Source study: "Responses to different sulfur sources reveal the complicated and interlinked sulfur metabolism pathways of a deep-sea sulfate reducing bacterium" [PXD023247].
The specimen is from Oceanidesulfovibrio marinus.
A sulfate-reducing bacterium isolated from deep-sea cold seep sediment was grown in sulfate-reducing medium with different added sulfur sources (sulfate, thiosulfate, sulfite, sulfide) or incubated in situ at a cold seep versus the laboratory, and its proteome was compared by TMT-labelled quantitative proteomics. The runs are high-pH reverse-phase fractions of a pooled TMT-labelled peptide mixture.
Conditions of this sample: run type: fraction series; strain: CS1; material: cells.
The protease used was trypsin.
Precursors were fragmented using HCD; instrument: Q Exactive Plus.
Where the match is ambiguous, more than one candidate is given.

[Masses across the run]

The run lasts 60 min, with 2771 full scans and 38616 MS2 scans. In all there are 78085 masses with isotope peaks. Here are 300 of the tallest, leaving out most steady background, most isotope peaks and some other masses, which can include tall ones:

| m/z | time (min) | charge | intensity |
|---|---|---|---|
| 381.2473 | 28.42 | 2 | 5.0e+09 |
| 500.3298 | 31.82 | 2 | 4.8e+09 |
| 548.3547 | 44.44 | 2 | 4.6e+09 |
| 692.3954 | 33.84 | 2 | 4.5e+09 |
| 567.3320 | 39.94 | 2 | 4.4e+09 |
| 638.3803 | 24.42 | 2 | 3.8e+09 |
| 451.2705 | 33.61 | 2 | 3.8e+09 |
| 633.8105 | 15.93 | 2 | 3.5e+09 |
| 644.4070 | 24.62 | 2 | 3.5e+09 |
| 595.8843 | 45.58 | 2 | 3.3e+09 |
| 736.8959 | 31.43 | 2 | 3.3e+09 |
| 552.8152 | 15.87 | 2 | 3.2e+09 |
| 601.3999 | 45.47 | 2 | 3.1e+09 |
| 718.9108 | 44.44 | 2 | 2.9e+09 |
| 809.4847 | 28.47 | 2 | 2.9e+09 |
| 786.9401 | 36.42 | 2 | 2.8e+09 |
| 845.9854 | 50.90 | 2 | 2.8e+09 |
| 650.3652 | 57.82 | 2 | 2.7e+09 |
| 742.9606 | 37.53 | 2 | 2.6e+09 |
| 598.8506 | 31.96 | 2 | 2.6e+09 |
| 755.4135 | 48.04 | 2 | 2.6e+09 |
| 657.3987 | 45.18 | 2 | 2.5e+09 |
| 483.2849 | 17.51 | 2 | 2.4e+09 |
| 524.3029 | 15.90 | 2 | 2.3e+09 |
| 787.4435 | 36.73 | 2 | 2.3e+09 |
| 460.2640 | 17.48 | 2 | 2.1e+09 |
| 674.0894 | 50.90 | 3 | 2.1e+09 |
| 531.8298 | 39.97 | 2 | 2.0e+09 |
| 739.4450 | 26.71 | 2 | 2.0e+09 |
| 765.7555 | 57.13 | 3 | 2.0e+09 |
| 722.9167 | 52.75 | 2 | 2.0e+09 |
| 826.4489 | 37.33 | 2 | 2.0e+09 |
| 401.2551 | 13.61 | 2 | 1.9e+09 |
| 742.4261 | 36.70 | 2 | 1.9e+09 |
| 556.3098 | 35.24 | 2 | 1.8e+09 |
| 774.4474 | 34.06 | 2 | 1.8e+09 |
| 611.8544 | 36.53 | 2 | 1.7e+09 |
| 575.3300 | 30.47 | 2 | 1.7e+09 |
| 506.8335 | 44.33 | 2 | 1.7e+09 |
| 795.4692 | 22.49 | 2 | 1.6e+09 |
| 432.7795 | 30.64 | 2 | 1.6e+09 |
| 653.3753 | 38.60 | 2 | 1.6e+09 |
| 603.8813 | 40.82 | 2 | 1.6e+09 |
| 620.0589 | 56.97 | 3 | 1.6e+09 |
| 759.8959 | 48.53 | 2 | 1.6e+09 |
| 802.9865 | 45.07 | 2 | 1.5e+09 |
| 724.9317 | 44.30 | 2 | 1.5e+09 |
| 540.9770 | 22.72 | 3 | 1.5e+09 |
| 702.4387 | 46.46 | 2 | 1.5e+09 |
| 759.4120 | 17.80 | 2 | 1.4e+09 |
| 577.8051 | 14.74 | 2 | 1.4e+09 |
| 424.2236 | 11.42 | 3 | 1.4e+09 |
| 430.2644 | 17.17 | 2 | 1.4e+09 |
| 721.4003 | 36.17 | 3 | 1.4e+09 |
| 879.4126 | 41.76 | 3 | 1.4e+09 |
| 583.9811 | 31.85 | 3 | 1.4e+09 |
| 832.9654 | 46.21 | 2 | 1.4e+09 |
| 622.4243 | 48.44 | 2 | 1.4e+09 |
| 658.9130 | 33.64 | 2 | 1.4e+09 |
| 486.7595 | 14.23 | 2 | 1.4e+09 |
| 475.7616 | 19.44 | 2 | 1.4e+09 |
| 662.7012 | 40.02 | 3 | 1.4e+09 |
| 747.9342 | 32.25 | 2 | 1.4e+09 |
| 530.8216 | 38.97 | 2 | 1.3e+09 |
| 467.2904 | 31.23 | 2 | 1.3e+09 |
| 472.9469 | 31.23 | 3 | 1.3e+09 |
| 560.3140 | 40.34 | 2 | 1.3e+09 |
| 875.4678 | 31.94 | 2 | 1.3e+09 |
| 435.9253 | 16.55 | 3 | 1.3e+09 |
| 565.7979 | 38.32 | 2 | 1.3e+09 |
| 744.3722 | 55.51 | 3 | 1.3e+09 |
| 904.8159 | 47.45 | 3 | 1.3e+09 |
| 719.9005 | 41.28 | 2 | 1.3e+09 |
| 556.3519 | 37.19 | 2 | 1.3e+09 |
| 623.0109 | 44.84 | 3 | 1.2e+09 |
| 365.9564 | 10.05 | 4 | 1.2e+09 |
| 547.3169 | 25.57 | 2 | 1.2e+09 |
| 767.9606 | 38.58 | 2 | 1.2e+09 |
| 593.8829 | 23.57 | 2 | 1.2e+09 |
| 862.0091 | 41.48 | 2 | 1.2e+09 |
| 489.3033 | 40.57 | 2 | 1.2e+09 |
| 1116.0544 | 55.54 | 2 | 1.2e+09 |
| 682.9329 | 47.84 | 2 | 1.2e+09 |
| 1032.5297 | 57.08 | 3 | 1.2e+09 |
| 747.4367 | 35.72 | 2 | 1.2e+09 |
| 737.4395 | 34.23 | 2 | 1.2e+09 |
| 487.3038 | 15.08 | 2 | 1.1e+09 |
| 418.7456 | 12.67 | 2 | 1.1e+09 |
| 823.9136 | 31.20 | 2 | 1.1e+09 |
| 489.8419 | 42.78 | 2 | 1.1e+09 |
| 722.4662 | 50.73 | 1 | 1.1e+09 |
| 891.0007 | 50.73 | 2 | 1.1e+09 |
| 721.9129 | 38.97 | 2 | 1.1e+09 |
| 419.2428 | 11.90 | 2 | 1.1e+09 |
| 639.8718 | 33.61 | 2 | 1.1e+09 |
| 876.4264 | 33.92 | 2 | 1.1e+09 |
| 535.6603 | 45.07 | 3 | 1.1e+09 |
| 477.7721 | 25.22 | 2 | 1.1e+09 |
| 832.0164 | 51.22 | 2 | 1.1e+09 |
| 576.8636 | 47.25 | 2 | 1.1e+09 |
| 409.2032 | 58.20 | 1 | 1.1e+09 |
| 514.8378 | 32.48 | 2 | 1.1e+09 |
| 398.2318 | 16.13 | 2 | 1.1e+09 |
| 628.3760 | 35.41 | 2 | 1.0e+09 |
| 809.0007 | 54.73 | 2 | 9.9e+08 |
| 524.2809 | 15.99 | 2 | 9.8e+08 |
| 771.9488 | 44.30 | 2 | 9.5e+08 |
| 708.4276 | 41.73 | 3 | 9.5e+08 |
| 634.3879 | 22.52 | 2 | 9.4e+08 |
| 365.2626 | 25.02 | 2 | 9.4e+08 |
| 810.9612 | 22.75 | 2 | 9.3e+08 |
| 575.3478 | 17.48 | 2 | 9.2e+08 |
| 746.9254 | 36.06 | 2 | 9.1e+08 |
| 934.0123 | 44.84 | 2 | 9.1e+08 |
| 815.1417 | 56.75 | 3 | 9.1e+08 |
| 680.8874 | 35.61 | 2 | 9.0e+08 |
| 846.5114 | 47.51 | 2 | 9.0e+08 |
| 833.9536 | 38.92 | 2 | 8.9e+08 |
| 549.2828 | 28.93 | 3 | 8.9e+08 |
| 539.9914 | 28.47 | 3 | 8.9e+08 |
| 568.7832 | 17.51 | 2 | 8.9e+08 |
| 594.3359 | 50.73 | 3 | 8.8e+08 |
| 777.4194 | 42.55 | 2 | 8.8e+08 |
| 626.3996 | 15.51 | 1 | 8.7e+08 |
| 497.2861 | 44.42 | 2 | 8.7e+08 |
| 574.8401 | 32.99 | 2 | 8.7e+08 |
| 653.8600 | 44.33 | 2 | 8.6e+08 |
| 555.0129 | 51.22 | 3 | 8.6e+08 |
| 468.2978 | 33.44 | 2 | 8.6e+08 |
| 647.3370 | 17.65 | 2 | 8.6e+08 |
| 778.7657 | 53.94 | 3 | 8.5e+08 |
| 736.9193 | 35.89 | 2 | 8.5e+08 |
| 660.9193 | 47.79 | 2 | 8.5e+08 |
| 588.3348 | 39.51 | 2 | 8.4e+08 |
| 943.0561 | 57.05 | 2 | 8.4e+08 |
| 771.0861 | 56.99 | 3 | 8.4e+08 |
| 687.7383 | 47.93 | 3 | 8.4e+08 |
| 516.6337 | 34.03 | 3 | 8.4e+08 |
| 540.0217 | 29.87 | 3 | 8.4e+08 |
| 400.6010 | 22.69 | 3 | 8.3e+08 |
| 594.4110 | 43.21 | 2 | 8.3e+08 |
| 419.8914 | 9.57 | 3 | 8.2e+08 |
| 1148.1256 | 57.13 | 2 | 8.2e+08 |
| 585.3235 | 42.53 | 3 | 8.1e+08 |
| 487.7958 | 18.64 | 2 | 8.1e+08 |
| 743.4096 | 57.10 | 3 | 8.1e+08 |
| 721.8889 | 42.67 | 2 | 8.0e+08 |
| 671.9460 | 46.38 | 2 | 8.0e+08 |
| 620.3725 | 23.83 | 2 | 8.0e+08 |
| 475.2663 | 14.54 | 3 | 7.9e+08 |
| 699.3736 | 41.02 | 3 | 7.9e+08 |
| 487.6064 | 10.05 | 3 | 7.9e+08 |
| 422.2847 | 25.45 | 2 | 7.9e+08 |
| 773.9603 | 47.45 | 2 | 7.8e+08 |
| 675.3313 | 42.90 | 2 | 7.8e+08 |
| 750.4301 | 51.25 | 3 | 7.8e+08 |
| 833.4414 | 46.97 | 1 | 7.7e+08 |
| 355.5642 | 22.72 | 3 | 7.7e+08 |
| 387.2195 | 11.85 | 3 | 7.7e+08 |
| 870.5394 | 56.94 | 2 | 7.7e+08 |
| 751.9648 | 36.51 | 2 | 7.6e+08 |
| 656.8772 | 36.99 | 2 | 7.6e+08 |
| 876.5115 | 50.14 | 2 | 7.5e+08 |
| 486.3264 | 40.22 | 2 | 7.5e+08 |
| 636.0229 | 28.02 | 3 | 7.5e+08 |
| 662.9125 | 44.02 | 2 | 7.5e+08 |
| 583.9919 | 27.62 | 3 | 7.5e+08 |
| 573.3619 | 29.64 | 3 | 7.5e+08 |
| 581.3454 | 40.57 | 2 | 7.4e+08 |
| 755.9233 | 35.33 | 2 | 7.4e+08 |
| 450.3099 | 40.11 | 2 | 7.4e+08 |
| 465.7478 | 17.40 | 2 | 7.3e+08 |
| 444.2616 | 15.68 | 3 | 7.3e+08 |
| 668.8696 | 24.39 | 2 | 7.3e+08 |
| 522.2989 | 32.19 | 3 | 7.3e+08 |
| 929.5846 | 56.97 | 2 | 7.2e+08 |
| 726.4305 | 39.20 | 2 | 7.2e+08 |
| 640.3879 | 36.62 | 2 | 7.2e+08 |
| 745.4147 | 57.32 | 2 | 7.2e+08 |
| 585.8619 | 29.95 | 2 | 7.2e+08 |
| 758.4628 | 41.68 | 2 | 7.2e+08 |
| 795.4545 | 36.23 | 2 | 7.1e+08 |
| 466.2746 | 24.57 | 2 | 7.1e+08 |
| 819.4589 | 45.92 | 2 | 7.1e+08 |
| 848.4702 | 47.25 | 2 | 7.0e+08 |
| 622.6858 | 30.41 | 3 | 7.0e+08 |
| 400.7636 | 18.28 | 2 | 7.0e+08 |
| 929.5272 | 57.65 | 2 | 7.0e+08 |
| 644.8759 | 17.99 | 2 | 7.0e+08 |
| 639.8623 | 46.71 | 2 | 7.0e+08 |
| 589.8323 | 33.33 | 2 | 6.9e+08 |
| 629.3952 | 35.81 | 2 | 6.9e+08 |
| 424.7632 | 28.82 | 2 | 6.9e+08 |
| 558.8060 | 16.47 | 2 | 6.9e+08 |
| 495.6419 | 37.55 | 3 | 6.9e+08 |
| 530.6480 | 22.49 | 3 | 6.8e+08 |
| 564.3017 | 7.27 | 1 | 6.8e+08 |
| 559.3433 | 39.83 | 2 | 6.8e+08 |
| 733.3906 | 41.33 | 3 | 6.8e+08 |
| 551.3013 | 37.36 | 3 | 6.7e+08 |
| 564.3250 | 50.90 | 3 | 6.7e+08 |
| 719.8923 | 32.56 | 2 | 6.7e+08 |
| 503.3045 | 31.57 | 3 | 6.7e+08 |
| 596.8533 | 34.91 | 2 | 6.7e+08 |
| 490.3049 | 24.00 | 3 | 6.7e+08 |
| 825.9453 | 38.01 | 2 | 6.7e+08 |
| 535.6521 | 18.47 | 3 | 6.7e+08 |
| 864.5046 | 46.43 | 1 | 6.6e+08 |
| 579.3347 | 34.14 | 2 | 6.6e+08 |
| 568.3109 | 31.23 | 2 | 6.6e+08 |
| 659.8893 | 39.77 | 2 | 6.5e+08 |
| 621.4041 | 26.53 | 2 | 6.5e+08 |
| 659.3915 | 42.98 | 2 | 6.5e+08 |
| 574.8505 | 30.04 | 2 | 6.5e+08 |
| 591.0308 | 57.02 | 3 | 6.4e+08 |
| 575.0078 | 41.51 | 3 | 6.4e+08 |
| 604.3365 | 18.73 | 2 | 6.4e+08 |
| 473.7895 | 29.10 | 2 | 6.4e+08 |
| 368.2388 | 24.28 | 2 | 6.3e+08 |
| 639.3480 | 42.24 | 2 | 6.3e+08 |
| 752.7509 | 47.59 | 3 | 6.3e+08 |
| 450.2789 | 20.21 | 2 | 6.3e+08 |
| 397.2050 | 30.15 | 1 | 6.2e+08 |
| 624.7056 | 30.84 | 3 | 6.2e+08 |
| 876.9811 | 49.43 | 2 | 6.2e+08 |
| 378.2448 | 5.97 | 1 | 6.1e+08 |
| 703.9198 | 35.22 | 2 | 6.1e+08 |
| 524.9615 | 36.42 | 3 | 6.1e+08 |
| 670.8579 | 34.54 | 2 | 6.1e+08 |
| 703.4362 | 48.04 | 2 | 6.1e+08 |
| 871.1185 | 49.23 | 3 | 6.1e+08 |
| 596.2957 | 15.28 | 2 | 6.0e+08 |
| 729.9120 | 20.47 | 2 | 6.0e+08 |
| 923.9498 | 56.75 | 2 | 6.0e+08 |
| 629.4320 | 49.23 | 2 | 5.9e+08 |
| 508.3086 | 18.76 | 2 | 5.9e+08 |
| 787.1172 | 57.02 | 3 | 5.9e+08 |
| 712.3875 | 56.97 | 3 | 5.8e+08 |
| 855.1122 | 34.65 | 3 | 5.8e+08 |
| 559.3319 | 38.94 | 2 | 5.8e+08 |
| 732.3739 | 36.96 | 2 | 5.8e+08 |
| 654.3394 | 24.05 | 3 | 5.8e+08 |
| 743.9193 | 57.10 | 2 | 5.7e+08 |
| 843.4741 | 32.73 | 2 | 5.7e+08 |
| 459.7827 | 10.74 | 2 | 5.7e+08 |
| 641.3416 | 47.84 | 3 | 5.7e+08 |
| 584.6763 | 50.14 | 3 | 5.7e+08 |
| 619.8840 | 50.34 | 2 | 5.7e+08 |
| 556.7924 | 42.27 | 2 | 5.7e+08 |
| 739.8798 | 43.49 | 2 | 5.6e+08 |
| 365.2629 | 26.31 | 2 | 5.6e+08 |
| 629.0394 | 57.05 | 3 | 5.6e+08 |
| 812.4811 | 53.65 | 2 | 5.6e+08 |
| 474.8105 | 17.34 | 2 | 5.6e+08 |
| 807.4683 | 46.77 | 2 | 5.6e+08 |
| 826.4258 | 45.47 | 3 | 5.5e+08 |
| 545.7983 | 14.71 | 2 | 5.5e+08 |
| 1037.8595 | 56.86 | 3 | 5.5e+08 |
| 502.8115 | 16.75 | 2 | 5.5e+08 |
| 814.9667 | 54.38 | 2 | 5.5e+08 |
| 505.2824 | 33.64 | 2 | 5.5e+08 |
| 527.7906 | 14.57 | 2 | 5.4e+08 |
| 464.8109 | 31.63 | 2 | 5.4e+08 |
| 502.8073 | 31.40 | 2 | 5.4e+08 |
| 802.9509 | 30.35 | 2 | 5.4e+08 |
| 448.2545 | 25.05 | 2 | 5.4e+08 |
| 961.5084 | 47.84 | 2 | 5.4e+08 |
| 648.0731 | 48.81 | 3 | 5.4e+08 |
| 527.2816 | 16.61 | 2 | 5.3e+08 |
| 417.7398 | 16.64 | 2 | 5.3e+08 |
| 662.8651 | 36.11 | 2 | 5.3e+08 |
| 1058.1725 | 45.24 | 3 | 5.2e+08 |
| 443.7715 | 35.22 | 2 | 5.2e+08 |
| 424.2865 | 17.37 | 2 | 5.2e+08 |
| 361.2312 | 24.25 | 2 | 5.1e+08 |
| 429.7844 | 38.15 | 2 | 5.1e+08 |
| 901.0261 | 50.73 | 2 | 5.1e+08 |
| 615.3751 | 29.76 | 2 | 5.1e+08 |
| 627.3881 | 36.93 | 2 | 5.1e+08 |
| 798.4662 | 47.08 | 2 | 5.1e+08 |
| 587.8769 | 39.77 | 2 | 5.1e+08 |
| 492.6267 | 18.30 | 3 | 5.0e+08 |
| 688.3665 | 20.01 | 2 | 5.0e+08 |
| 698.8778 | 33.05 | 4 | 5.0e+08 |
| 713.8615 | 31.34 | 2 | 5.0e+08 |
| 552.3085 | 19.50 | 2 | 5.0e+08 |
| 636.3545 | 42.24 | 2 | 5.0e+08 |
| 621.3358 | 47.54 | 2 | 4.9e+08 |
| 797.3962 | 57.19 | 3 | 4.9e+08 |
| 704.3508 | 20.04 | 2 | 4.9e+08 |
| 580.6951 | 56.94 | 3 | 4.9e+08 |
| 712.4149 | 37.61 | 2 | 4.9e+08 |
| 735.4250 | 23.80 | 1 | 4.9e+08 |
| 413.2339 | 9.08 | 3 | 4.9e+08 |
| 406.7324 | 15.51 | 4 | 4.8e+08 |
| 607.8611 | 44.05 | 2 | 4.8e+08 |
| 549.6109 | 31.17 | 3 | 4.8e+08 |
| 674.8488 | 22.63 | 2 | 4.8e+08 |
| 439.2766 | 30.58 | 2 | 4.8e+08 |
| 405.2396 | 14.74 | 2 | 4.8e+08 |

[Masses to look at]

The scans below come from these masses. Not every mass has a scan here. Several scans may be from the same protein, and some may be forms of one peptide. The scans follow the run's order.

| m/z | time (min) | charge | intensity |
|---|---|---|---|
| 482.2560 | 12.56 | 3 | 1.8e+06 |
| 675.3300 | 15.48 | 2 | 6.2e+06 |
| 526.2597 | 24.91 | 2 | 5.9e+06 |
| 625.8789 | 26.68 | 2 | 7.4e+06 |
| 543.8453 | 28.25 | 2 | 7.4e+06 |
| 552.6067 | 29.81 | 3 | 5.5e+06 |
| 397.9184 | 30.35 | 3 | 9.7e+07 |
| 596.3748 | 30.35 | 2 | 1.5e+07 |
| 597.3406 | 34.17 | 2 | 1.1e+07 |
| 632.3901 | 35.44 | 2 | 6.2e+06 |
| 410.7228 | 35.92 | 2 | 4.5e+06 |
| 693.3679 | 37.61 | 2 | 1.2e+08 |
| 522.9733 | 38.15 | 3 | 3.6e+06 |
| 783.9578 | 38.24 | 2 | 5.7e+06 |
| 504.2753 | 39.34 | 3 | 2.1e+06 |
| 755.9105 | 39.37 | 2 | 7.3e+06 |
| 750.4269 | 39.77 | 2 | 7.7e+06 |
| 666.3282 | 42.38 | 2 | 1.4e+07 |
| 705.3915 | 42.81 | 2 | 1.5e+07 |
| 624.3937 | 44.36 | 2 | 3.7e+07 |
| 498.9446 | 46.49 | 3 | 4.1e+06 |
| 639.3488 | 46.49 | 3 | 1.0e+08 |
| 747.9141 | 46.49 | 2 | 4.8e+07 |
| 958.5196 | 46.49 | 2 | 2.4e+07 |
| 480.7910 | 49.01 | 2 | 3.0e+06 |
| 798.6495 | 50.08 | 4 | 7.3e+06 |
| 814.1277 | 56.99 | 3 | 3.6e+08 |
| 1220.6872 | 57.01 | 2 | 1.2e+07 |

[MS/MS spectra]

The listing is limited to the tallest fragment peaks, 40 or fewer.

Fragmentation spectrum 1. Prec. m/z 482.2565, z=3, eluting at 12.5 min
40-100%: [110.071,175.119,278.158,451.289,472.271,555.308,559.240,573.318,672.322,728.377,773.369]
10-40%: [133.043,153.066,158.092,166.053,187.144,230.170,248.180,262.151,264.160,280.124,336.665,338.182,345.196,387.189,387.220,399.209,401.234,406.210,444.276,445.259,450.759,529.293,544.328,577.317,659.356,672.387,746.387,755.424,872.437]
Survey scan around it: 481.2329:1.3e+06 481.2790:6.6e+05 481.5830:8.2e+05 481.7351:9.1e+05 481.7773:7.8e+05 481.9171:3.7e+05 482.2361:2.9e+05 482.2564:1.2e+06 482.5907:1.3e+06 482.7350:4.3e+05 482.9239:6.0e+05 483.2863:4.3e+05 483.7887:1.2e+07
Peptide matches:
- [TMT6plex]-GNATVTLC[Carbamidomethyl]HSR (99%)
Assignments: 110.07 is H immonium, 133.04 is C(cam) immonium, 158.09 is y1-NH3, 175.12 is y1, 230.17 is tag ion, 262.15 is y2, 280.12 is y4++, 336.67 is y5++, 387.19 is y6++, 399.21 is y3, 401.23 is b2, 444.28 is a3, 472.27 is b3, 555.31 is b4-H2O, 559.24 is y4, 573.32 is b4, 672.32 is y5, 672.39 is b5, 755.42 is b6-H2O, 773.37 is y6, 872.44 is y7

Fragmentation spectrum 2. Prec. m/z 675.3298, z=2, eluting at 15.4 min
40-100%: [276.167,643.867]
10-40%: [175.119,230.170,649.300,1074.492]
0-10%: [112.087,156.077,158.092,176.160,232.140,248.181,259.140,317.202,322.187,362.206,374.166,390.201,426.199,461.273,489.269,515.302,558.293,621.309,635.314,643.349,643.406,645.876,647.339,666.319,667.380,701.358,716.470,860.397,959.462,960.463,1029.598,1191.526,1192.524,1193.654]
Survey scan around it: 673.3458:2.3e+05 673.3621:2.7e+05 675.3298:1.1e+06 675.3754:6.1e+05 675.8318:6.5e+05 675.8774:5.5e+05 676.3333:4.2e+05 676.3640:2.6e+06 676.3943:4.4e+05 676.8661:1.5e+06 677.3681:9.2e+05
Peptide matches:
- [TMT6plex]-C[Carbamidomethyl]VC[Carbamidomethyl]PGGVDTR (99%)
Assignments: 112.09 is R-NH3 immonium, 158.09 is y1-NH3, 175.12 is y1, 230.17 is tag ion, 259.14 is y2-NH3, 276.17 is y2, 362.21 is a1, 374.17 is y3-NH3, 390.20 is b1, 426.20 is int(PGGVD), 461.27 is a2, 489.27 is b2, 621.31 is a3, 649.30 is b3, 666.32 is precursor-H2O++, 701.36 is y7, 860.40 is b6, 959.46 is b7, 960.46 is y9, 1074.49 is b8

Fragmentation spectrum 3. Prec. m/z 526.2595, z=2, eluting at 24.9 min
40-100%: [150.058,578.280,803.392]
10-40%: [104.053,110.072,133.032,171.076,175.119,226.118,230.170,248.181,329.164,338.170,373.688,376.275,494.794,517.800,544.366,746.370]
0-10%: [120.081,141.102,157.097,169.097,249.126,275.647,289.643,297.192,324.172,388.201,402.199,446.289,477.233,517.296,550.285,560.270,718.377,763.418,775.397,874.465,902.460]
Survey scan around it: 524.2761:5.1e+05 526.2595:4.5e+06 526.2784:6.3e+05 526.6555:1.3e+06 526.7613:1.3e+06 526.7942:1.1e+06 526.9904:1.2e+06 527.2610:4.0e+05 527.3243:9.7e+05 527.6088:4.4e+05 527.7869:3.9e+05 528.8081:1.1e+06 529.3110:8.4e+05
Peptide matches:
- [TMT6plex]-SC[Carbamidomethyl]TPAGVM (99%)
Assignments: 104.05 is M immonium, 141.10 is int(PA-CO), 150.06 is y1, 157.10 is int(GV), 169.10 is int(PA), 226.12 is int(PAG), 230.17 is tag ion, 249.13 is y2, 477.23 is b2, 550.29 is a3, 560.27 is b3-H2O, 578.28 is b3, 718.38 is a5, 746.37 is b5, 775.40 is a6, 803.39 is b6, 874.47 is a7, 902.46 is b7

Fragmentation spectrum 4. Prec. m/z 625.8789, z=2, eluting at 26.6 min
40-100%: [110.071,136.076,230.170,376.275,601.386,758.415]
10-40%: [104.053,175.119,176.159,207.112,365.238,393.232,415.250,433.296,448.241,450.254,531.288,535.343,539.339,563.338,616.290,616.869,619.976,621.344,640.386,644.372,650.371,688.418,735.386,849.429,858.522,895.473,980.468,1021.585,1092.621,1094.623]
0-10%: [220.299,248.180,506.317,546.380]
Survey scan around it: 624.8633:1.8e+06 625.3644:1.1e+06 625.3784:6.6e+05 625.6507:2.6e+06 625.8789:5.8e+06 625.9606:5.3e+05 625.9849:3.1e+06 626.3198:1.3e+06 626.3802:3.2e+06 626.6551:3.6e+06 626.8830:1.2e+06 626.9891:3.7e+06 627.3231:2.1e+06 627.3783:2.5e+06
Peptide matches:
- [TMT6plex]-YGLSPAGK[TMT6plex] (99%)
Assignments: 136.08 is Y immonium, 230.17 is tag ion, 365.24 is a1, 376.28 is y1, 393.23 is b1, 433.30 is y2, 450.25 is b2, 535.34 is a3, 563.34 is b3, 601.39 is y4, 616.87 is precursor-H2O++, 650.37 is b4, 688.42 is y5, 858.52 is y7

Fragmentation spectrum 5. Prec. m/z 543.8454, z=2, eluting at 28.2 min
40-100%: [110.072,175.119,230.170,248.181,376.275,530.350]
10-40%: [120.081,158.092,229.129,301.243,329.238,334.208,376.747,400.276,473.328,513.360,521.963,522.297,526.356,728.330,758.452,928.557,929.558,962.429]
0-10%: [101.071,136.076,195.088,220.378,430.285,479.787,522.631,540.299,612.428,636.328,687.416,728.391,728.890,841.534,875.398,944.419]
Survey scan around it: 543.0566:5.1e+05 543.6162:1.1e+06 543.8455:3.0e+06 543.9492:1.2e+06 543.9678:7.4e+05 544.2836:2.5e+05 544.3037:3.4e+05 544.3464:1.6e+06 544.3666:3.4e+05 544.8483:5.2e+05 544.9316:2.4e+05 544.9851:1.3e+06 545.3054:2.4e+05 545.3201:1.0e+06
Peptide matches:
- [TMT6plex]-VALVTGAAR (99%)
Assignments: 158.09 is y1-NH3, 175.12 is y1, 229.13 is y2-NH3, 230.17 is tag ion, 301.24 is a1, 329.24 is b1, 400.28 is b2, 513.36 is b3, 612.43 is b4, 687.42 is y7, 758.45 is y8, 841.53 is b7

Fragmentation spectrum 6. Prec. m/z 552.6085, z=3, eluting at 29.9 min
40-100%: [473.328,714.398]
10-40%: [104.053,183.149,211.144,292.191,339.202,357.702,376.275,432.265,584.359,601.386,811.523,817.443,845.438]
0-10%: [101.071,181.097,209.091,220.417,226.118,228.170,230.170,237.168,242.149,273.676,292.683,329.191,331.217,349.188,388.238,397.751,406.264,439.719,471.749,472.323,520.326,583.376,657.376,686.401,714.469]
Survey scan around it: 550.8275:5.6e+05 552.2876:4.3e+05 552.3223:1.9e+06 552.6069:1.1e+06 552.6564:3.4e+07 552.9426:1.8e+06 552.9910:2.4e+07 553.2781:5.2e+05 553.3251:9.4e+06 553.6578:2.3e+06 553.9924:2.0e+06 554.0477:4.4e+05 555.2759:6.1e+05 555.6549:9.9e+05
Peptide matches:
- [TMT6plex]-GTM[Oxidation]YDVDGFHIR (60%)
- none of these (40%)
Assignments: 104.05 is M immonium, 230.17 is tag ion, 388.24 is b2

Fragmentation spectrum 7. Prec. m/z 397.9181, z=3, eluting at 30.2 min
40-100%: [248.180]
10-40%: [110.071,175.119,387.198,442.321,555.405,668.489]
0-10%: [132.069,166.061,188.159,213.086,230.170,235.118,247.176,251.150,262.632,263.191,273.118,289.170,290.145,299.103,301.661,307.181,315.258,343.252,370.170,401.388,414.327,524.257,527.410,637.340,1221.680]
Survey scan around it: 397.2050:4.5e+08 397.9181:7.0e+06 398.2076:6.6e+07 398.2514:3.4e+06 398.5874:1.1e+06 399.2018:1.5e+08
Peptide matches:
- [TMT6plex]-LVIIHPDR (99%)
Assignments: 110.07 is H immonium, 175.12 is y1, 213.09 is int(PD), 230.17 is tag ion, 235.12 is int(HP), 251.15 is int(IH), 262.63 is y4++, 273.12 is y2-NH3, 290.15 is y2, 315.26 is a1, 343.25 is b1, 370.17 is y3-NH3, 387.20 is y3, 414.33 is a2, 442.32 is b2, 524.26 is y4, 527.41 is a3, 555.41 is b3, 637.34 is y5, 668.49 is b4

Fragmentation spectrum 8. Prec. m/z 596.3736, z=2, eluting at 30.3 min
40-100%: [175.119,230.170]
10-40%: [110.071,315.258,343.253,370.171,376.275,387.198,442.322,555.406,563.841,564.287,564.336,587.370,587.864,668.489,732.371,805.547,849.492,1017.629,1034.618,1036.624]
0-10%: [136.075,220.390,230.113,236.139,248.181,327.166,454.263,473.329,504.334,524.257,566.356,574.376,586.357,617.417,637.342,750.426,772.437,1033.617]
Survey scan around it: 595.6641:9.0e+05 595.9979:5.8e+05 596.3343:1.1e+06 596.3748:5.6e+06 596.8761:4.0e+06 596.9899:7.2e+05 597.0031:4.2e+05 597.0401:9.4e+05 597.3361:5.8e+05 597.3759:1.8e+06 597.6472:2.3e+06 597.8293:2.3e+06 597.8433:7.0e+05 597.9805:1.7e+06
The same neutral mass as scan 7, in a different charge state and at about the same time. The peaks in common include that scan's b1, b2, b3, b4, y1, y3, y4 and y5.
Peptide matches:
- [TMT6plex]-LVIIHPDR (99%)
Assignments: 110.07 is H immonium, 175.12 is y1, 230.17 is tag ion, 315.26 is a1, 343.25 is b1, 370.17 is y3-NH3, 387.20 is y3, 442.32 is b2, 524.26 is y4, 555.41 is b3, 587.37 is precursor-H2O++, 587.86 is precursor-NH3++, 637.34 is y5, 668.49 is b4, 750.43 is y6, 805.55 is b5, 849.49 is y7, 1017.63 is b7

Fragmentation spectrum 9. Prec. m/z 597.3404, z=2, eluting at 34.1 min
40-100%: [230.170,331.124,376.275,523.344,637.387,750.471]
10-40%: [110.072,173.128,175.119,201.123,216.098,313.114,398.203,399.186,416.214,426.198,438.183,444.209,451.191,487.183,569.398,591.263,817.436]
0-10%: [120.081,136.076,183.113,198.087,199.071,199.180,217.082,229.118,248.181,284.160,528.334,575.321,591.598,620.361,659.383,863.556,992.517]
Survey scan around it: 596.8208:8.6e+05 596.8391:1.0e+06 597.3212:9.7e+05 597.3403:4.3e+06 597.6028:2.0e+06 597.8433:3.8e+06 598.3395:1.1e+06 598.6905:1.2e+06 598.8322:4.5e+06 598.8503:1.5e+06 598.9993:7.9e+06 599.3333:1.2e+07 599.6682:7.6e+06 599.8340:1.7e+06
Peptide matches:
- GGTDIINFK[TMT6plex] (99%)
Assignments: 120.08 is F immonium, 198.09 is b3-H2O, 199.07 is int(TD-H2O), 201.12 is int(DI-CO), 216.10 is b3, 217.08 is int(TD), 229.12 is int(DI), 230.17 is tag ion, 313.11 is b4-H2O, 331.12 is b4, 376.28 is y1, 416.21 is a5, 426.20 is b5-H2O, 444.21 is b5, 523.34 is y2, 620.36 is y3-NH3, 637.39 is y3, 750.47 is y4, 863.56 is y5

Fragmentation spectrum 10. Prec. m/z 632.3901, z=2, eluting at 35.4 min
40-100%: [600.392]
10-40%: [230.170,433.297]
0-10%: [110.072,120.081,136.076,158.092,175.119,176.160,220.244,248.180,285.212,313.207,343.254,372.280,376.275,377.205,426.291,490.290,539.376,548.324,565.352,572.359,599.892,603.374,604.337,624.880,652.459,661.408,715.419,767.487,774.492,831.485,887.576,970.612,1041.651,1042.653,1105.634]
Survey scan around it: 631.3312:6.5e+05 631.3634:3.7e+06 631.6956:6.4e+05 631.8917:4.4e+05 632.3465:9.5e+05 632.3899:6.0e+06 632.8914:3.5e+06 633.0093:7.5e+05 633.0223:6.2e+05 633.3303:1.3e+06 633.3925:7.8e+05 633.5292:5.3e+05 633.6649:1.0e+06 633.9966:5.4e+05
Peptide matches:
- [TMT6plex]-M[Oxidation]ILLDGK[TMT6plex] (99%)
Assignments: 230.17 is tag ion, 376.28 is y1, 377.21 is b1, 426.29 is b2-CH4SO, 433.30 is y2, 490.29 is b2, 539.38 is b3-CH4SO, 548.32 is y3, 600.39 is precursor-CH4SO++, 603.37 is b3, 652.46 is b4-CH4SO, 661.41 is y4, 767.49 is b5-CH4SO, 774.49 is y5, 831.49 is b5, 887.58 is y6

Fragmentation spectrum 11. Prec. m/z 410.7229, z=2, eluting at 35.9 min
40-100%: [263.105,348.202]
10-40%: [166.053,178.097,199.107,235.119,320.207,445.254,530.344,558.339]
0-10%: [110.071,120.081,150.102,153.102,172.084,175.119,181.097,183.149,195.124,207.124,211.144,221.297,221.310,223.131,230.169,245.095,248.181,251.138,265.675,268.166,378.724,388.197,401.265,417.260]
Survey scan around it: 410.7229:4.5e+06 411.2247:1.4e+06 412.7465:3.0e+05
Peptide matches: no reliable match

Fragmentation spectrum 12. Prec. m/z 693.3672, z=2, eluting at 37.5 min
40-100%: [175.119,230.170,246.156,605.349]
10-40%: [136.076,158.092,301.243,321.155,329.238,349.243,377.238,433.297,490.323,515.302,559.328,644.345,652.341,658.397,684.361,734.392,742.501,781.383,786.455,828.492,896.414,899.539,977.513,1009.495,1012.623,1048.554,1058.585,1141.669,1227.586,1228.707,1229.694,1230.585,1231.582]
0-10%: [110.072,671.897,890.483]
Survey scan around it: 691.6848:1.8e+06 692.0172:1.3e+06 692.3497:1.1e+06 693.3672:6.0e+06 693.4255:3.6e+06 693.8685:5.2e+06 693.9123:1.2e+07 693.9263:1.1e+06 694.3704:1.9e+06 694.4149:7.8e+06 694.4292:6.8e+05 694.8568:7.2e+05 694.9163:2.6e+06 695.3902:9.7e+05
Peptide matches:
- [TMT6plex]-FLDEVGSAYR (99%)
Assignments: 136.08 is Y immonium, 158.09 is y1-NH3, 175.12 is y1, 230.17 is tag ion, 321.16 is y2-NH3, 349.24 is a1, 377.24 is b1, 490.32 is b2, 605.35 is b3, 652.34 is y6, 684.36 is precursor-H2O++, 734.39 is b4, 781.38 is y7, 890.48 is b6, 896.41 is y8, 977.51 is b7, 1009.50 is y9, 1048.55 is b8
Probably mixed in: [TMT6plex]-VTEVQLLEAR, 2+, precursor 693.91. Ions: 246.16 is y2, 559.33 is b3, 658.40 is b4, 786.46 is b5, 828.49 is y7, 899.54 is b6, 1012.62 is b7, 1058.59 is y9, 1141.67 is b8

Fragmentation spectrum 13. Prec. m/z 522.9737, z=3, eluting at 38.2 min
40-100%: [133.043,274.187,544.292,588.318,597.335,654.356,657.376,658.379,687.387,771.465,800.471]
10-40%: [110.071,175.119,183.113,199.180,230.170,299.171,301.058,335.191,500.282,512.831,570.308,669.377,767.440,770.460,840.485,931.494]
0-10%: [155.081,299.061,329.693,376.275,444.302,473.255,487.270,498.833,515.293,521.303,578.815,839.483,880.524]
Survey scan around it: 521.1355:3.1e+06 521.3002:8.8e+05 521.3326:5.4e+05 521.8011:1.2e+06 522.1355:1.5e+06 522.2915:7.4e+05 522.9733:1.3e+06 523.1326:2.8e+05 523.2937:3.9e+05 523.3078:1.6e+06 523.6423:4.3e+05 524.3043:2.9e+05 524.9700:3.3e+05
Peptide matches:
- [TMT6plex]-GEATVLIGPPEVR (99%)
Assignments: 155.08 is int(GP), 175.12 is y1, 230.17 is tag ion, 274.19 is y2, 299.17 is y5++, 487.27 is b3, 500.28 is y4, 570.31 is b4-H2O, 588.32 is b4, 597.34 is y5, 654.36 is y6, 669.38 is b5-H2O, 687.39 is b5, 767.44 is y7, 800.47 is b6, 880.52 is y8

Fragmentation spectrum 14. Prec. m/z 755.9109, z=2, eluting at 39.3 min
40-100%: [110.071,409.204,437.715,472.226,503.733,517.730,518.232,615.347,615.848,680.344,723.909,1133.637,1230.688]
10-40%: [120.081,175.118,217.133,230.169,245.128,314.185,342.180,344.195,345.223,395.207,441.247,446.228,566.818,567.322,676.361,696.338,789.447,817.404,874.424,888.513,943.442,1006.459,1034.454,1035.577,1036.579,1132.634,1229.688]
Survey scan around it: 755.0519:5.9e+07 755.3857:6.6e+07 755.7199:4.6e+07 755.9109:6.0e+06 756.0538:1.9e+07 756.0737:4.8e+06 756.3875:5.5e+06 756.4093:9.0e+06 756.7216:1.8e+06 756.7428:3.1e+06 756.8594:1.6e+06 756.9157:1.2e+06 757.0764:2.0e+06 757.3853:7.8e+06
Peptide matches:
- [TMT6plex]-GFVGDM[Oxidation]WPK[TMT6plex] (60%)
- none of these (40%)
Assignments: 120.08 is F immonium, 230.17 is tag ion, 395.21 is y4-NH3++, 723.91 is precursor-CH4SO++
Probably mixed in: [TMT6plex]-YEGTHGC[Carbamidomethyl]PPFVLTTEGLR, 3+, precursor 755.05. Ions: 175.12 is y1, 345.22 is y3, 676.36 is y6, 680.34 is b4, 789.45 is y7, 817.40 is b5, 874.42 is b6, 888.51 is y8, 1034.45 is b7, 1035.58 is y9, 1132.63 is y10, 1229.69 is y11

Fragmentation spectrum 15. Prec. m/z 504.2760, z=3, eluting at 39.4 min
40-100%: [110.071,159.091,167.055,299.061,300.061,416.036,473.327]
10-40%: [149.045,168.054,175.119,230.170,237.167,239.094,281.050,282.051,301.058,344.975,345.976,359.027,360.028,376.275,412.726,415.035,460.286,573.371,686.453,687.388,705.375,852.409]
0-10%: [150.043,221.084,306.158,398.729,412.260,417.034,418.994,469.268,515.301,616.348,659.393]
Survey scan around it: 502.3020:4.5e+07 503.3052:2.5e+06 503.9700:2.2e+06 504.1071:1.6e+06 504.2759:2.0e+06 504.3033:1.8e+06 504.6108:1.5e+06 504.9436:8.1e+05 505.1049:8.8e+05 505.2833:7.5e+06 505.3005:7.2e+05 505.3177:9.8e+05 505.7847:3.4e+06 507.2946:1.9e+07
Peptide matches:
- [TMT6plex]-GFVGDM[Oxidation]WPK[TMT6plex] (98%)
Assignments: 159.09 is W immonium, 230.17 is tag ion, 237.17 is y2++, 376.28 is y1, 473.33 is y2, 705.38 is b5, 852.41 is b6

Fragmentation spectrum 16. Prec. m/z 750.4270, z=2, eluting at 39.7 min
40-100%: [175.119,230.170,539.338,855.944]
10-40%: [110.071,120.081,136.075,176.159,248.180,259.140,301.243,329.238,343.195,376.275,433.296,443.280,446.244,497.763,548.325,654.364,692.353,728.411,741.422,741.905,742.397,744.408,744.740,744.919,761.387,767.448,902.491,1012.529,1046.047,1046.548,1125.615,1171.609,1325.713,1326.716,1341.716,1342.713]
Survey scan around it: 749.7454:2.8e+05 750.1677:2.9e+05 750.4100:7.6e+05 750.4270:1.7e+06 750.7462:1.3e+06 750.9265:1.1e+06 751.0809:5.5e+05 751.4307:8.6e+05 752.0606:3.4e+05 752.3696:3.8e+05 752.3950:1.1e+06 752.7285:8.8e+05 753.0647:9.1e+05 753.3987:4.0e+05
Peptide matches:
- [TMT6plex]-VNTYGTFLVTR (99%)
Assignments: 120.08 is F immonium, 136.08 is Y immonium, 175.12 is y1, 230.17 is tag ion, 259.14 is y2-NH3, 301.24 is a1, 329.24 is b1, 443.28 is b2, 741.42 is precursor-H2O++, 741.91 is precursor-NH3++, 1012.53 is b7, 1125.62 is b8, 1171.61 is y10

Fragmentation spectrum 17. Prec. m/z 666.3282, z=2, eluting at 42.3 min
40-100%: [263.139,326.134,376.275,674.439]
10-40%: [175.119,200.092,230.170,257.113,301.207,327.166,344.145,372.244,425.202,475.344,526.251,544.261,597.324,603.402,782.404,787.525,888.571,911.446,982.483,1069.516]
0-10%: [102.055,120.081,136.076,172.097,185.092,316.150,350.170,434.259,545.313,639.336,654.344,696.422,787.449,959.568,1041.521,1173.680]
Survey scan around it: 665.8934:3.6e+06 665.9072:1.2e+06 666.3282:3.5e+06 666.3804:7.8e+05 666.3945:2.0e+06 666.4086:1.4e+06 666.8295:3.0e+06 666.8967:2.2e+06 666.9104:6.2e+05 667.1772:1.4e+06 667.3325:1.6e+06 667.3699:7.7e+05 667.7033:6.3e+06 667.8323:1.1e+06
Peptide matches:
- [TMT6plex]-GFYGQEASPF (99%)
Assignments: 102.06 is E immonium, 120.08 is F immonium, 136.08 is Y immonium, 230.17 is tag ion, 263.14 is y2, 350.17 is y3, 434.26 is b2, 597.32 is b3, 654.34 is b4, 782.40 is b5, 911.45 is b6, 982.48 is b7, 1041.52 is a8, 1069.52 is b8

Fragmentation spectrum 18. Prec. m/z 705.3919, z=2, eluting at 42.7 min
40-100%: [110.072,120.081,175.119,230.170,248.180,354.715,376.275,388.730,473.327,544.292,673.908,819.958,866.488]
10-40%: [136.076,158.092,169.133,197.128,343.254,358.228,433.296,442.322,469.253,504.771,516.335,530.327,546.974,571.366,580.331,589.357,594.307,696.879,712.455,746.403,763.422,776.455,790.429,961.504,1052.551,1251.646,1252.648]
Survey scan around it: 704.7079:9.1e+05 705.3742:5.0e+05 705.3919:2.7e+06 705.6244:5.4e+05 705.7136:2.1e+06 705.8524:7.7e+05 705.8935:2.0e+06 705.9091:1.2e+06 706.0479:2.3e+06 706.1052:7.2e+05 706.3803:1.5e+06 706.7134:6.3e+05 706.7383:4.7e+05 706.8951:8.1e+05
Peptide matches:
- [TMT6plex]-QADFVFAAVGR (90%)
Assignments: 120.08 is F immonium, 158.09 is y1-NH3, 175.12 is y1, 230.17 is tag ion, 358.23 is b1, 544.29 is b3, 696.88 is precursor-NH3++, 790.43 is b5, 866.49 is y8, 1052.55 is y10
Probably mixed in: [TMT6plex]-IVM[Oxidation]SSFDNLSPVM[Oxidation]GK[TMT6plex], 3+, precursor 705.71. Ions: 376.28 is y1, 433.30 is y2, 442.32 is b2, 580.33 is y3, 589.36 is b3, 763.42 is b5, 776.46 is y5, 1252.65 is b9

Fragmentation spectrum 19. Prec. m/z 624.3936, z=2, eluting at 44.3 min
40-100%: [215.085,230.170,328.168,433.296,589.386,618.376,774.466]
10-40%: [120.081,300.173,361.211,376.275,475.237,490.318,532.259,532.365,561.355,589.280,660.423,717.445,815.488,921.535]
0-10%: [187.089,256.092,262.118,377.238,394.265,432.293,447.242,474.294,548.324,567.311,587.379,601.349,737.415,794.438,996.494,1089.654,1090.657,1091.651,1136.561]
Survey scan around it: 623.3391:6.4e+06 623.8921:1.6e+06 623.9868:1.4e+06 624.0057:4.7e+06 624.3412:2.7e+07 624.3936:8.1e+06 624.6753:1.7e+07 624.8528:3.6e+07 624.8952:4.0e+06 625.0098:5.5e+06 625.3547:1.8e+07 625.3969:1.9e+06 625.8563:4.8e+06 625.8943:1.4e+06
Compared with scan 10, the neutral mass is about 15.99 Da lighter. The peaks in common include that scan's y1, y2 and y3. Moved by the same mass: that scan's b1 to 361.21, b2 to 474.29, b3 to 587.38, b5 to 815.49.
Peptide matches:
- [TMT6plex]-MILLDGK[TMT6plex] (99%)
Assignments: 230.17 is tag ion, 361.21 is b1, 376.28 is y1, 433.30 is y2, 474.29 is b2, 548.32 is y3, 587.38 is b3, 815.49 is b5

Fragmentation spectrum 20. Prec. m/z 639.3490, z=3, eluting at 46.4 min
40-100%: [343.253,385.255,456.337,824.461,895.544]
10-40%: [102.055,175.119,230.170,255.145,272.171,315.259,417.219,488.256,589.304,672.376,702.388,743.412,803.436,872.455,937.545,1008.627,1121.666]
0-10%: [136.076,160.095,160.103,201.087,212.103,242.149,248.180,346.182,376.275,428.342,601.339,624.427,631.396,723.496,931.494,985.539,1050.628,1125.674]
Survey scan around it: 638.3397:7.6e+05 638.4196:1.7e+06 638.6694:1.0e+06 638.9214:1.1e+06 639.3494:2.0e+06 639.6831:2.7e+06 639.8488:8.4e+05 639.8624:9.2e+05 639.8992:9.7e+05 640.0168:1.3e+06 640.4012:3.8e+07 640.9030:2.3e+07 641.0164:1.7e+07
Peptide matches:
- [TMT6plex]-EEIAAEIQTLTAAGNR (99%)
Assignments: 102.06 is E immonium, 175.12 is y1, 230.17 is tag ion, 346.18 is y3, 417.22 is y4, 488.26 is b2, 589.30 is y6, 601.34 is b3, 672.38 is b4, 702.39 is y7, 743.41 is b5, 803.44 is y8, 872.46 is b6, 931.49 is y9, 985.54 is b7

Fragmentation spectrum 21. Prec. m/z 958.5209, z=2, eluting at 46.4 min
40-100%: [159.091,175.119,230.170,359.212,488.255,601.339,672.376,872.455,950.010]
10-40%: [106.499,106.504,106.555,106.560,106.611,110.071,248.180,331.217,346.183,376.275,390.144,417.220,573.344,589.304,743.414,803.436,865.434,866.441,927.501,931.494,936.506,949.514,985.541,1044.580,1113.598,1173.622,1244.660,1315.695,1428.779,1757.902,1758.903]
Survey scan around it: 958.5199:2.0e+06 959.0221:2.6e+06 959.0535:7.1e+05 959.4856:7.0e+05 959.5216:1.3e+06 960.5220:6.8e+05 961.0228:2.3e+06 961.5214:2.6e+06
Same neutral mass as scan 20, in a different charge state and at about the same time. Shared peaks include that scan's b6, b7, y1, y3, y4, y6, y8 and y9.
Peptide matches:
- [TMT6plex]-EEIAAEIQTLTAAGNR (99%)
Assignments: 175.12 is y1, 230.17 is tag ion, 331.22 is a1, 346.18 is y3, 359.21 is b1, 417.22 is y4, 488.26 is b2, 573.34 is a3, 589.30 is y6, 601.34 is b3, 672.38 is b4, 743.41 is b5, 803.44 is y8, 872.46 is b6, 931.49 is y9, 949.51 is precursor-H2O++, 950.01 is precursor-NH3++, 985.54 is b7, 1044.58 is y10, 1113.60 is b8, 1173.62 is y11, 1244.66 is y12, 1315.70 is y13, 1428.78 is b11

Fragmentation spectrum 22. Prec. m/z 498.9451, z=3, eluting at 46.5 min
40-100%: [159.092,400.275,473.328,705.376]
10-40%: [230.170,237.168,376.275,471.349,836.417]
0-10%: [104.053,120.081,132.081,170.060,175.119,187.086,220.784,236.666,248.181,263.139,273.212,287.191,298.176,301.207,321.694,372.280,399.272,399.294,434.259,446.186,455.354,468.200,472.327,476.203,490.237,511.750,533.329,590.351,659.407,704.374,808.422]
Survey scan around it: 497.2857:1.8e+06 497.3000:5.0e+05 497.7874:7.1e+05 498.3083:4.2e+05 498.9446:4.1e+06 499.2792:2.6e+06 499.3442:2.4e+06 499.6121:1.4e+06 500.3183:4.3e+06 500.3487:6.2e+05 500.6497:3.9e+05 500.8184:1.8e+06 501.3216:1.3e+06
Against scan 15, this peptide measures about 15.99 Da lighter. Shared peaks include scan 15's b5, y1, y2 and y2++. Moved by the same mass: that scan's b6 to 836.42.
Peptide matches:
- [TMT6plex]-GFVGDMWPK[TMT6plex] (99%)
Assignments: 104.05 is M immonium, 120.08 is F immonium, 159.09 is W immonium, 230.17 is tag ion, 237.17 is y2++, 287.19 is b1, 321.69 is y3-NH3++, 376.28 is y1, 434.26 is b2, 473.33 is y2, 533.33 is b3, 590.35 is b4, 659.41 is y3, 705.38 is b5, 808.42 is a6, 836.42 is b6

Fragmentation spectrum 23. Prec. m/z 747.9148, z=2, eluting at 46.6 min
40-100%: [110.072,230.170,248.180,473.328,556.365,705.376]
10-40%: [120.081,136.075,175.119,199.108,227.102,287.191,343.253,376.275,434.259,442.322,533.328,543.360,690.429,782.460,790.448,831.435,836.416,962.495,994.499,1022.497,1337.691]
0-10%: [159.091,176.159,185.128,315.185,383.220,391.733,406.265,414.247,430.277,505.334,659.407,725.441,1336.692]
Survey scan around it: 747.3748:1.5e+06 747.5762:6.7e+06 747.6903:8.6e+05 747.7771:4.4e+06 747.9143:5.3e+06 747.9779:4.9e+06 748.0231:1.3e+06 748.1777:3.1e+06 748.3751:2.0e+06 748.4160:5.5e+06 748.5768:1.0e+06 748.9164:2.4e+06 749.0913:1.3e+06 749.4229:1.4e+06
The same neutral mass as scan 22, at another charge and at about the same time. Shared peaks include that scan's b1, b2, b3, b5, b6, y1, y2 and y3.
Peptide matches:
- [TMT6plex]-GFVGDMWPK[TMT6plex] (99%)
Assignments: 120.08 is F immonium, 159.09 is W immonium, 230.17 is tag ion, 287.19 is b1, 376.28 is y1, 406.27 is a2, 434.26 is b2, 473.33 is y2, 505.33 is a3, 533.33 is b3, 659.41 is y3, 705.38 is b5, 790.45 is y4, 836.42 is b6, 962.50 is y6, 994.50 is a7, 1022.50 is b7

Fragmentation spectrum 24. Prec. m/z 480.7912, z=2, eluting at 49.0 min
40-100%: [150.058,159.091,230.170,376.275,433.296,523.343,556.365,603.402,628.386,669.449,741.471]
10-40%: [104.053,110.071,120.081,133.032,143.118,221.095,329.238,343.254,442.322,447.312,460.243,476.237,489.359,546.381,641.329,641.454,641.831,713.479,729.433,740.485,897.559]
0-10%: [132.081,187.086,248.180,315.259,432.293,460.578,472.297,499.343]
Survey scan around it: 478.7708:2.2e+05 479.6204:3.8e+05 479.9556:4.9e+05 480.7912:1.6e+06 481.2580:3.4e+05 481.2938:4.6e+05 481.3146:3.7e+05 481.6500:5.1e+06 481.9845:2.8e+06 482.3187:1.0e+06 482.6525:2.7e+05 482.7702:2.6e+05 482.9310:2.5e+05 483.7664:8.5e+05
Peptide matches:
- [TMT6plex]-IVNIAAM (99%)
Assignments: 104.05 is M immonium, 150.06 is y1, 221.10 is y2, 230.17 is tag ion, 315.26 is a1, 343.25 is b1, 442.32 is b2, 556.37 is b3, 641.45 is a4, 669.45 is b4, 740.49 is b5

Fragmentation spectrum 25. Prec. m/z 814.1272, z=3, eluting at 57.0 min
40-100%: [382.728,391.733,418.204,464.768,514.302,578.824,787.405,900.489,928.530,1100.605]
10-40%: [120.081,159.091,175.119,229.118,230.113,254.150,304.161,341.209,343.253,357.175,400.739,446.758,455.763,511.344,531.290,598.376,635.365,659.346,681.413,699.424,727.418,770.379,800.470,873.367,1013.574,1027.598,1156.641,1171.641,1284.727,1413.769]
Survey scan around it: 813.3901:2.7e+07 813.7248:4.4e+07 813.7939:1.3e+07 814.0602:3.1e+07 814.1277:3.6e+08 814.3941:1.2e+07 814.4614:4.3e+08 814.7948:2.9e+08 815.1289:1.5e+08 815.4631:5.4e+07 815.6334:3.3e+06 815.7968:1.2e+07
Peptide matches:
- [TMT6plex]-LPASTTQVELASLIQQLNER (99%)
Assignments: 175.12 is y1, 229.12 is int(VE), 230.11 is int(TQ), 304.16 is y2, 343.25 is b1, 357.18 is int(QVE), 418.20 is y3, 511.34 is b3, 531.29 is y4, 598.38 is b4, 659.35 is y5, 681.41 is b5-H2O, 699.42 is b5, 770.38 is y6-NH3, 787.41 is y6, 800.47 is b6, 900.49 is y7, 928.53 is b7, 1013.57 is y8, 1027.60 is b8, 1100.61 is y9, 1156.64 is b9, 1171.64 is y10, 1284.73 is y11, 1413.77 is y12

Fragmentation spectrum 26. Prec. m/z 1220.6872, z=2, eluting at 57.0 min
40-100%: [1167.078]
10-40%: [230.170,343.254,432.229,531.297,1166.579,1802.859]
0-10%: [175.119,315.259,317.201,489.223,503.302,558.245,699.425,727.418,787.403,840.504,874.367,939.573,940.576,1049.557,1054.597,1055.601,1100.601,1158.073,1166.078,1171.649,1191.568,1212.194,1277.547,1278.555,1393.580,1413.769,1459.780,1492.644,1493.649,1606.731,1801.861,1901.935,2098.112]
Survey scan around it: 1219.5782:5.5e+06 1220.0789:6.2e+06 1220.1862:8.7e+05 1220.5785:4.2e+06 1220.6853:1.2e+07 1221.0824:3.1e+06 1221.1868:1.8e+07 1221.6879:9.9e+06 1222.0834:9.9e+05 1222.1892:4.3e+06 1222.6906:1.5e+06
The same neutral mass as scan 25, in a different charge state and at about the same time. Shared peaks include scan 25's b1, b5, y1, y4, y6, y9, y10 and y12.
Peptide matches:
- [TMT6plex]-LPASTTQVELASLIQQLNER (90%)
Assignments: 175.12 is y1, 230.17 is tag ion, 315.26 is a1, 343.25 is b1, 531.30 is y4, 699.43 is b5, 787.40 is y6, 1049.56 is y19++, 1100.60 is y9, 1171.65 is y10, 1413.77 is y12, 2098.11 is y19

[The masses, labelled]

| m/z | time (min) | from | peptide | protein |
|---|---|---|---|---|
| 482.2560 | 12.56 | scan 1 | [TMT6plex]-GNATVTLC[Carbamidomethyl]HSR | folD |
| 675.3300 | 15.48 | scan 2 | [TMT6plex]-C[Carbamidomethyl]VC[Carbamidomethyl]PGGVDTR | SDR family oxidoreductase (A0A6P1ZL74) |
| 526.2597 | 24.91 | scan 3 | [TMT6plex]-SC[Carbamidomethyl]TPAGVM | folD |
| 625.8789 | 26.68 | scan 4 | [TMT6plex]-YGLSPAGK[TMT6plex] | folD |
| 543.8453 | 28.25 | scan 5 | [TMT6plex]-VALVTGAAR | SDR family oxidoreductase (A0A6P1ZL74) |
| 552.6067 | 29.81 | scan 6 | [TMT6plex]-GTM[Oxidation]YDVDGFHIR (uncertain) | Class I SAM-dependent methyltransferase (A0ABX6NB47), if the peptide is right |
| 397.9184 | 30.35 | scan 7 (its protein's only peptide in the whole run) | [TMT6plex]-LVIIHPDR | Cupin domain-containing protein (A0ABX6NH12) (rests on one peptide) |
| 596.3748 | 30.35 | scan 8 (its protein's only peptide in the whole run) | [TMT6plex]-LVIIHPDR | Cupin domain-containing protein (A0ABX6NH12) (rests on one peptide) |
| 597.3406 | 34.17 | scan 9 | GGTDIINFK[TMT6plex] | SDR family oxidoreductase (A0A6P1ZL74) |
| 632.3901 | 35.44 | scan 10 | [TMT6plex]-M[Oxidation]ILLDGK[TMT6plex] | folD |
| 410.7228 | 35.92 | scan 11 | not assigned | - |
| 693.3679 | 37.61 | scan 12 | [TMT6plex]-FLDEVGSAYR | thyX |
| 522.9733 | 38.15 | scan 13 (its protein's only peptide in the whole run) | [TMT6plex]-GEATVLIGPPEVR | rsmI (rests on one peptide) |
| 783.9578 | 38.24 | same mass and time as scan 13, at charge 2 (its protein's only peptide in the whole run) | [TMT6plex]-GEATVLIGPPEVR | rsmI (rests on one peptide) |
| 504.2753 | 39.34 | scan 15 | [TMT6plex]-GFVGDM[Oxidation]WPK[TMT6plex] | thyX |
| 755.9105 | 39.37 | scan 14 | [TMT6plex]-GFVGDM[Oxidation]WPK[TMT6plex] (uncertain) | thyX, if the peptide is right |
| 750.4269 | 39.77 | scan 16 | [TMT6plex]-VNTYGTFLVTR | SDR family oxidoreductase (A0A6P1ZL74) |
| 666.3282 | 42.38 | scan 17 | [TMT6plex]-GFYGQEASPF | Class I SAM-dependent methyltransferase (A0ABX6NB47) |
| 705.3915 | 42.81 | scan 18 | [TMT6plex]-QADFVFAAVGR | folD |
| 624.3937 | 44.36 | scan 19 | [TMT6plex]-MILLDGK[TMT6plex] | folD |
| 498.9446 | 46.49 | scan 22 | [TMT6plex]-GFVGDMWPK[TMT6plex] | thyX |
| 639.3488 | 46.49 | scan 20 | [TMT6plex]-EEIAAEIQTLTAAGNR | folD |
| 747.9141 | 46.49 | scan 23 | [TMT6plex]-GFVGDMWPK[TMT6plex] | thyX |
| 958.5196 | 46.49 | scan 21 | [TMT6plex]-EEIAAEIQTLTAAGNR | folD |
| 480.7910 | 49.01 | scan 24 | [TMT6plex]-IVNIAAM | SDR family oxidoreductase (A0A6P1ZL74) |
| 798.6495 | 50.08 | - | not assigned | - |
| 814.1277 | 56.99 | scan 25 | [TMT6plex]-LPASTTQVELASLIQQLNER | folD |
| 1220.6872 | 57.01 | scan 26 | [TMT6plex]-LPASTTQVELASLIQQLNER | folD |

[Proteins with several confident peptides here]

- Scans 1, 3, 4, 10, 18, 19, 20, 21, 25 and 26: 7 peptides of Bifunctional protein FolD (folD, A0ABX6NIS6). These scans cover residues 1-7, 15-30, 68-87, 138-145, 151-158, 184-194 and 204-214 of its 287 residues.
- Scans 2, 5, 9, 16 and 24: 5 peptides of SDR family oxidoreductase (DQK91_05295, A0A6P1ZL74). These scans cover residues 9-17, 111-121, 135-141, 180-189 and 200-208 of its 250 residues.
- Scans 12, 15, 22 and 23: 2 peptides of Flavin-dependent thymidylate synthase (thyX, A0A6P1ZKV8). These scans cover residues 32-40 and 129-138 of its 242 residues. Scan 14 may belong here too.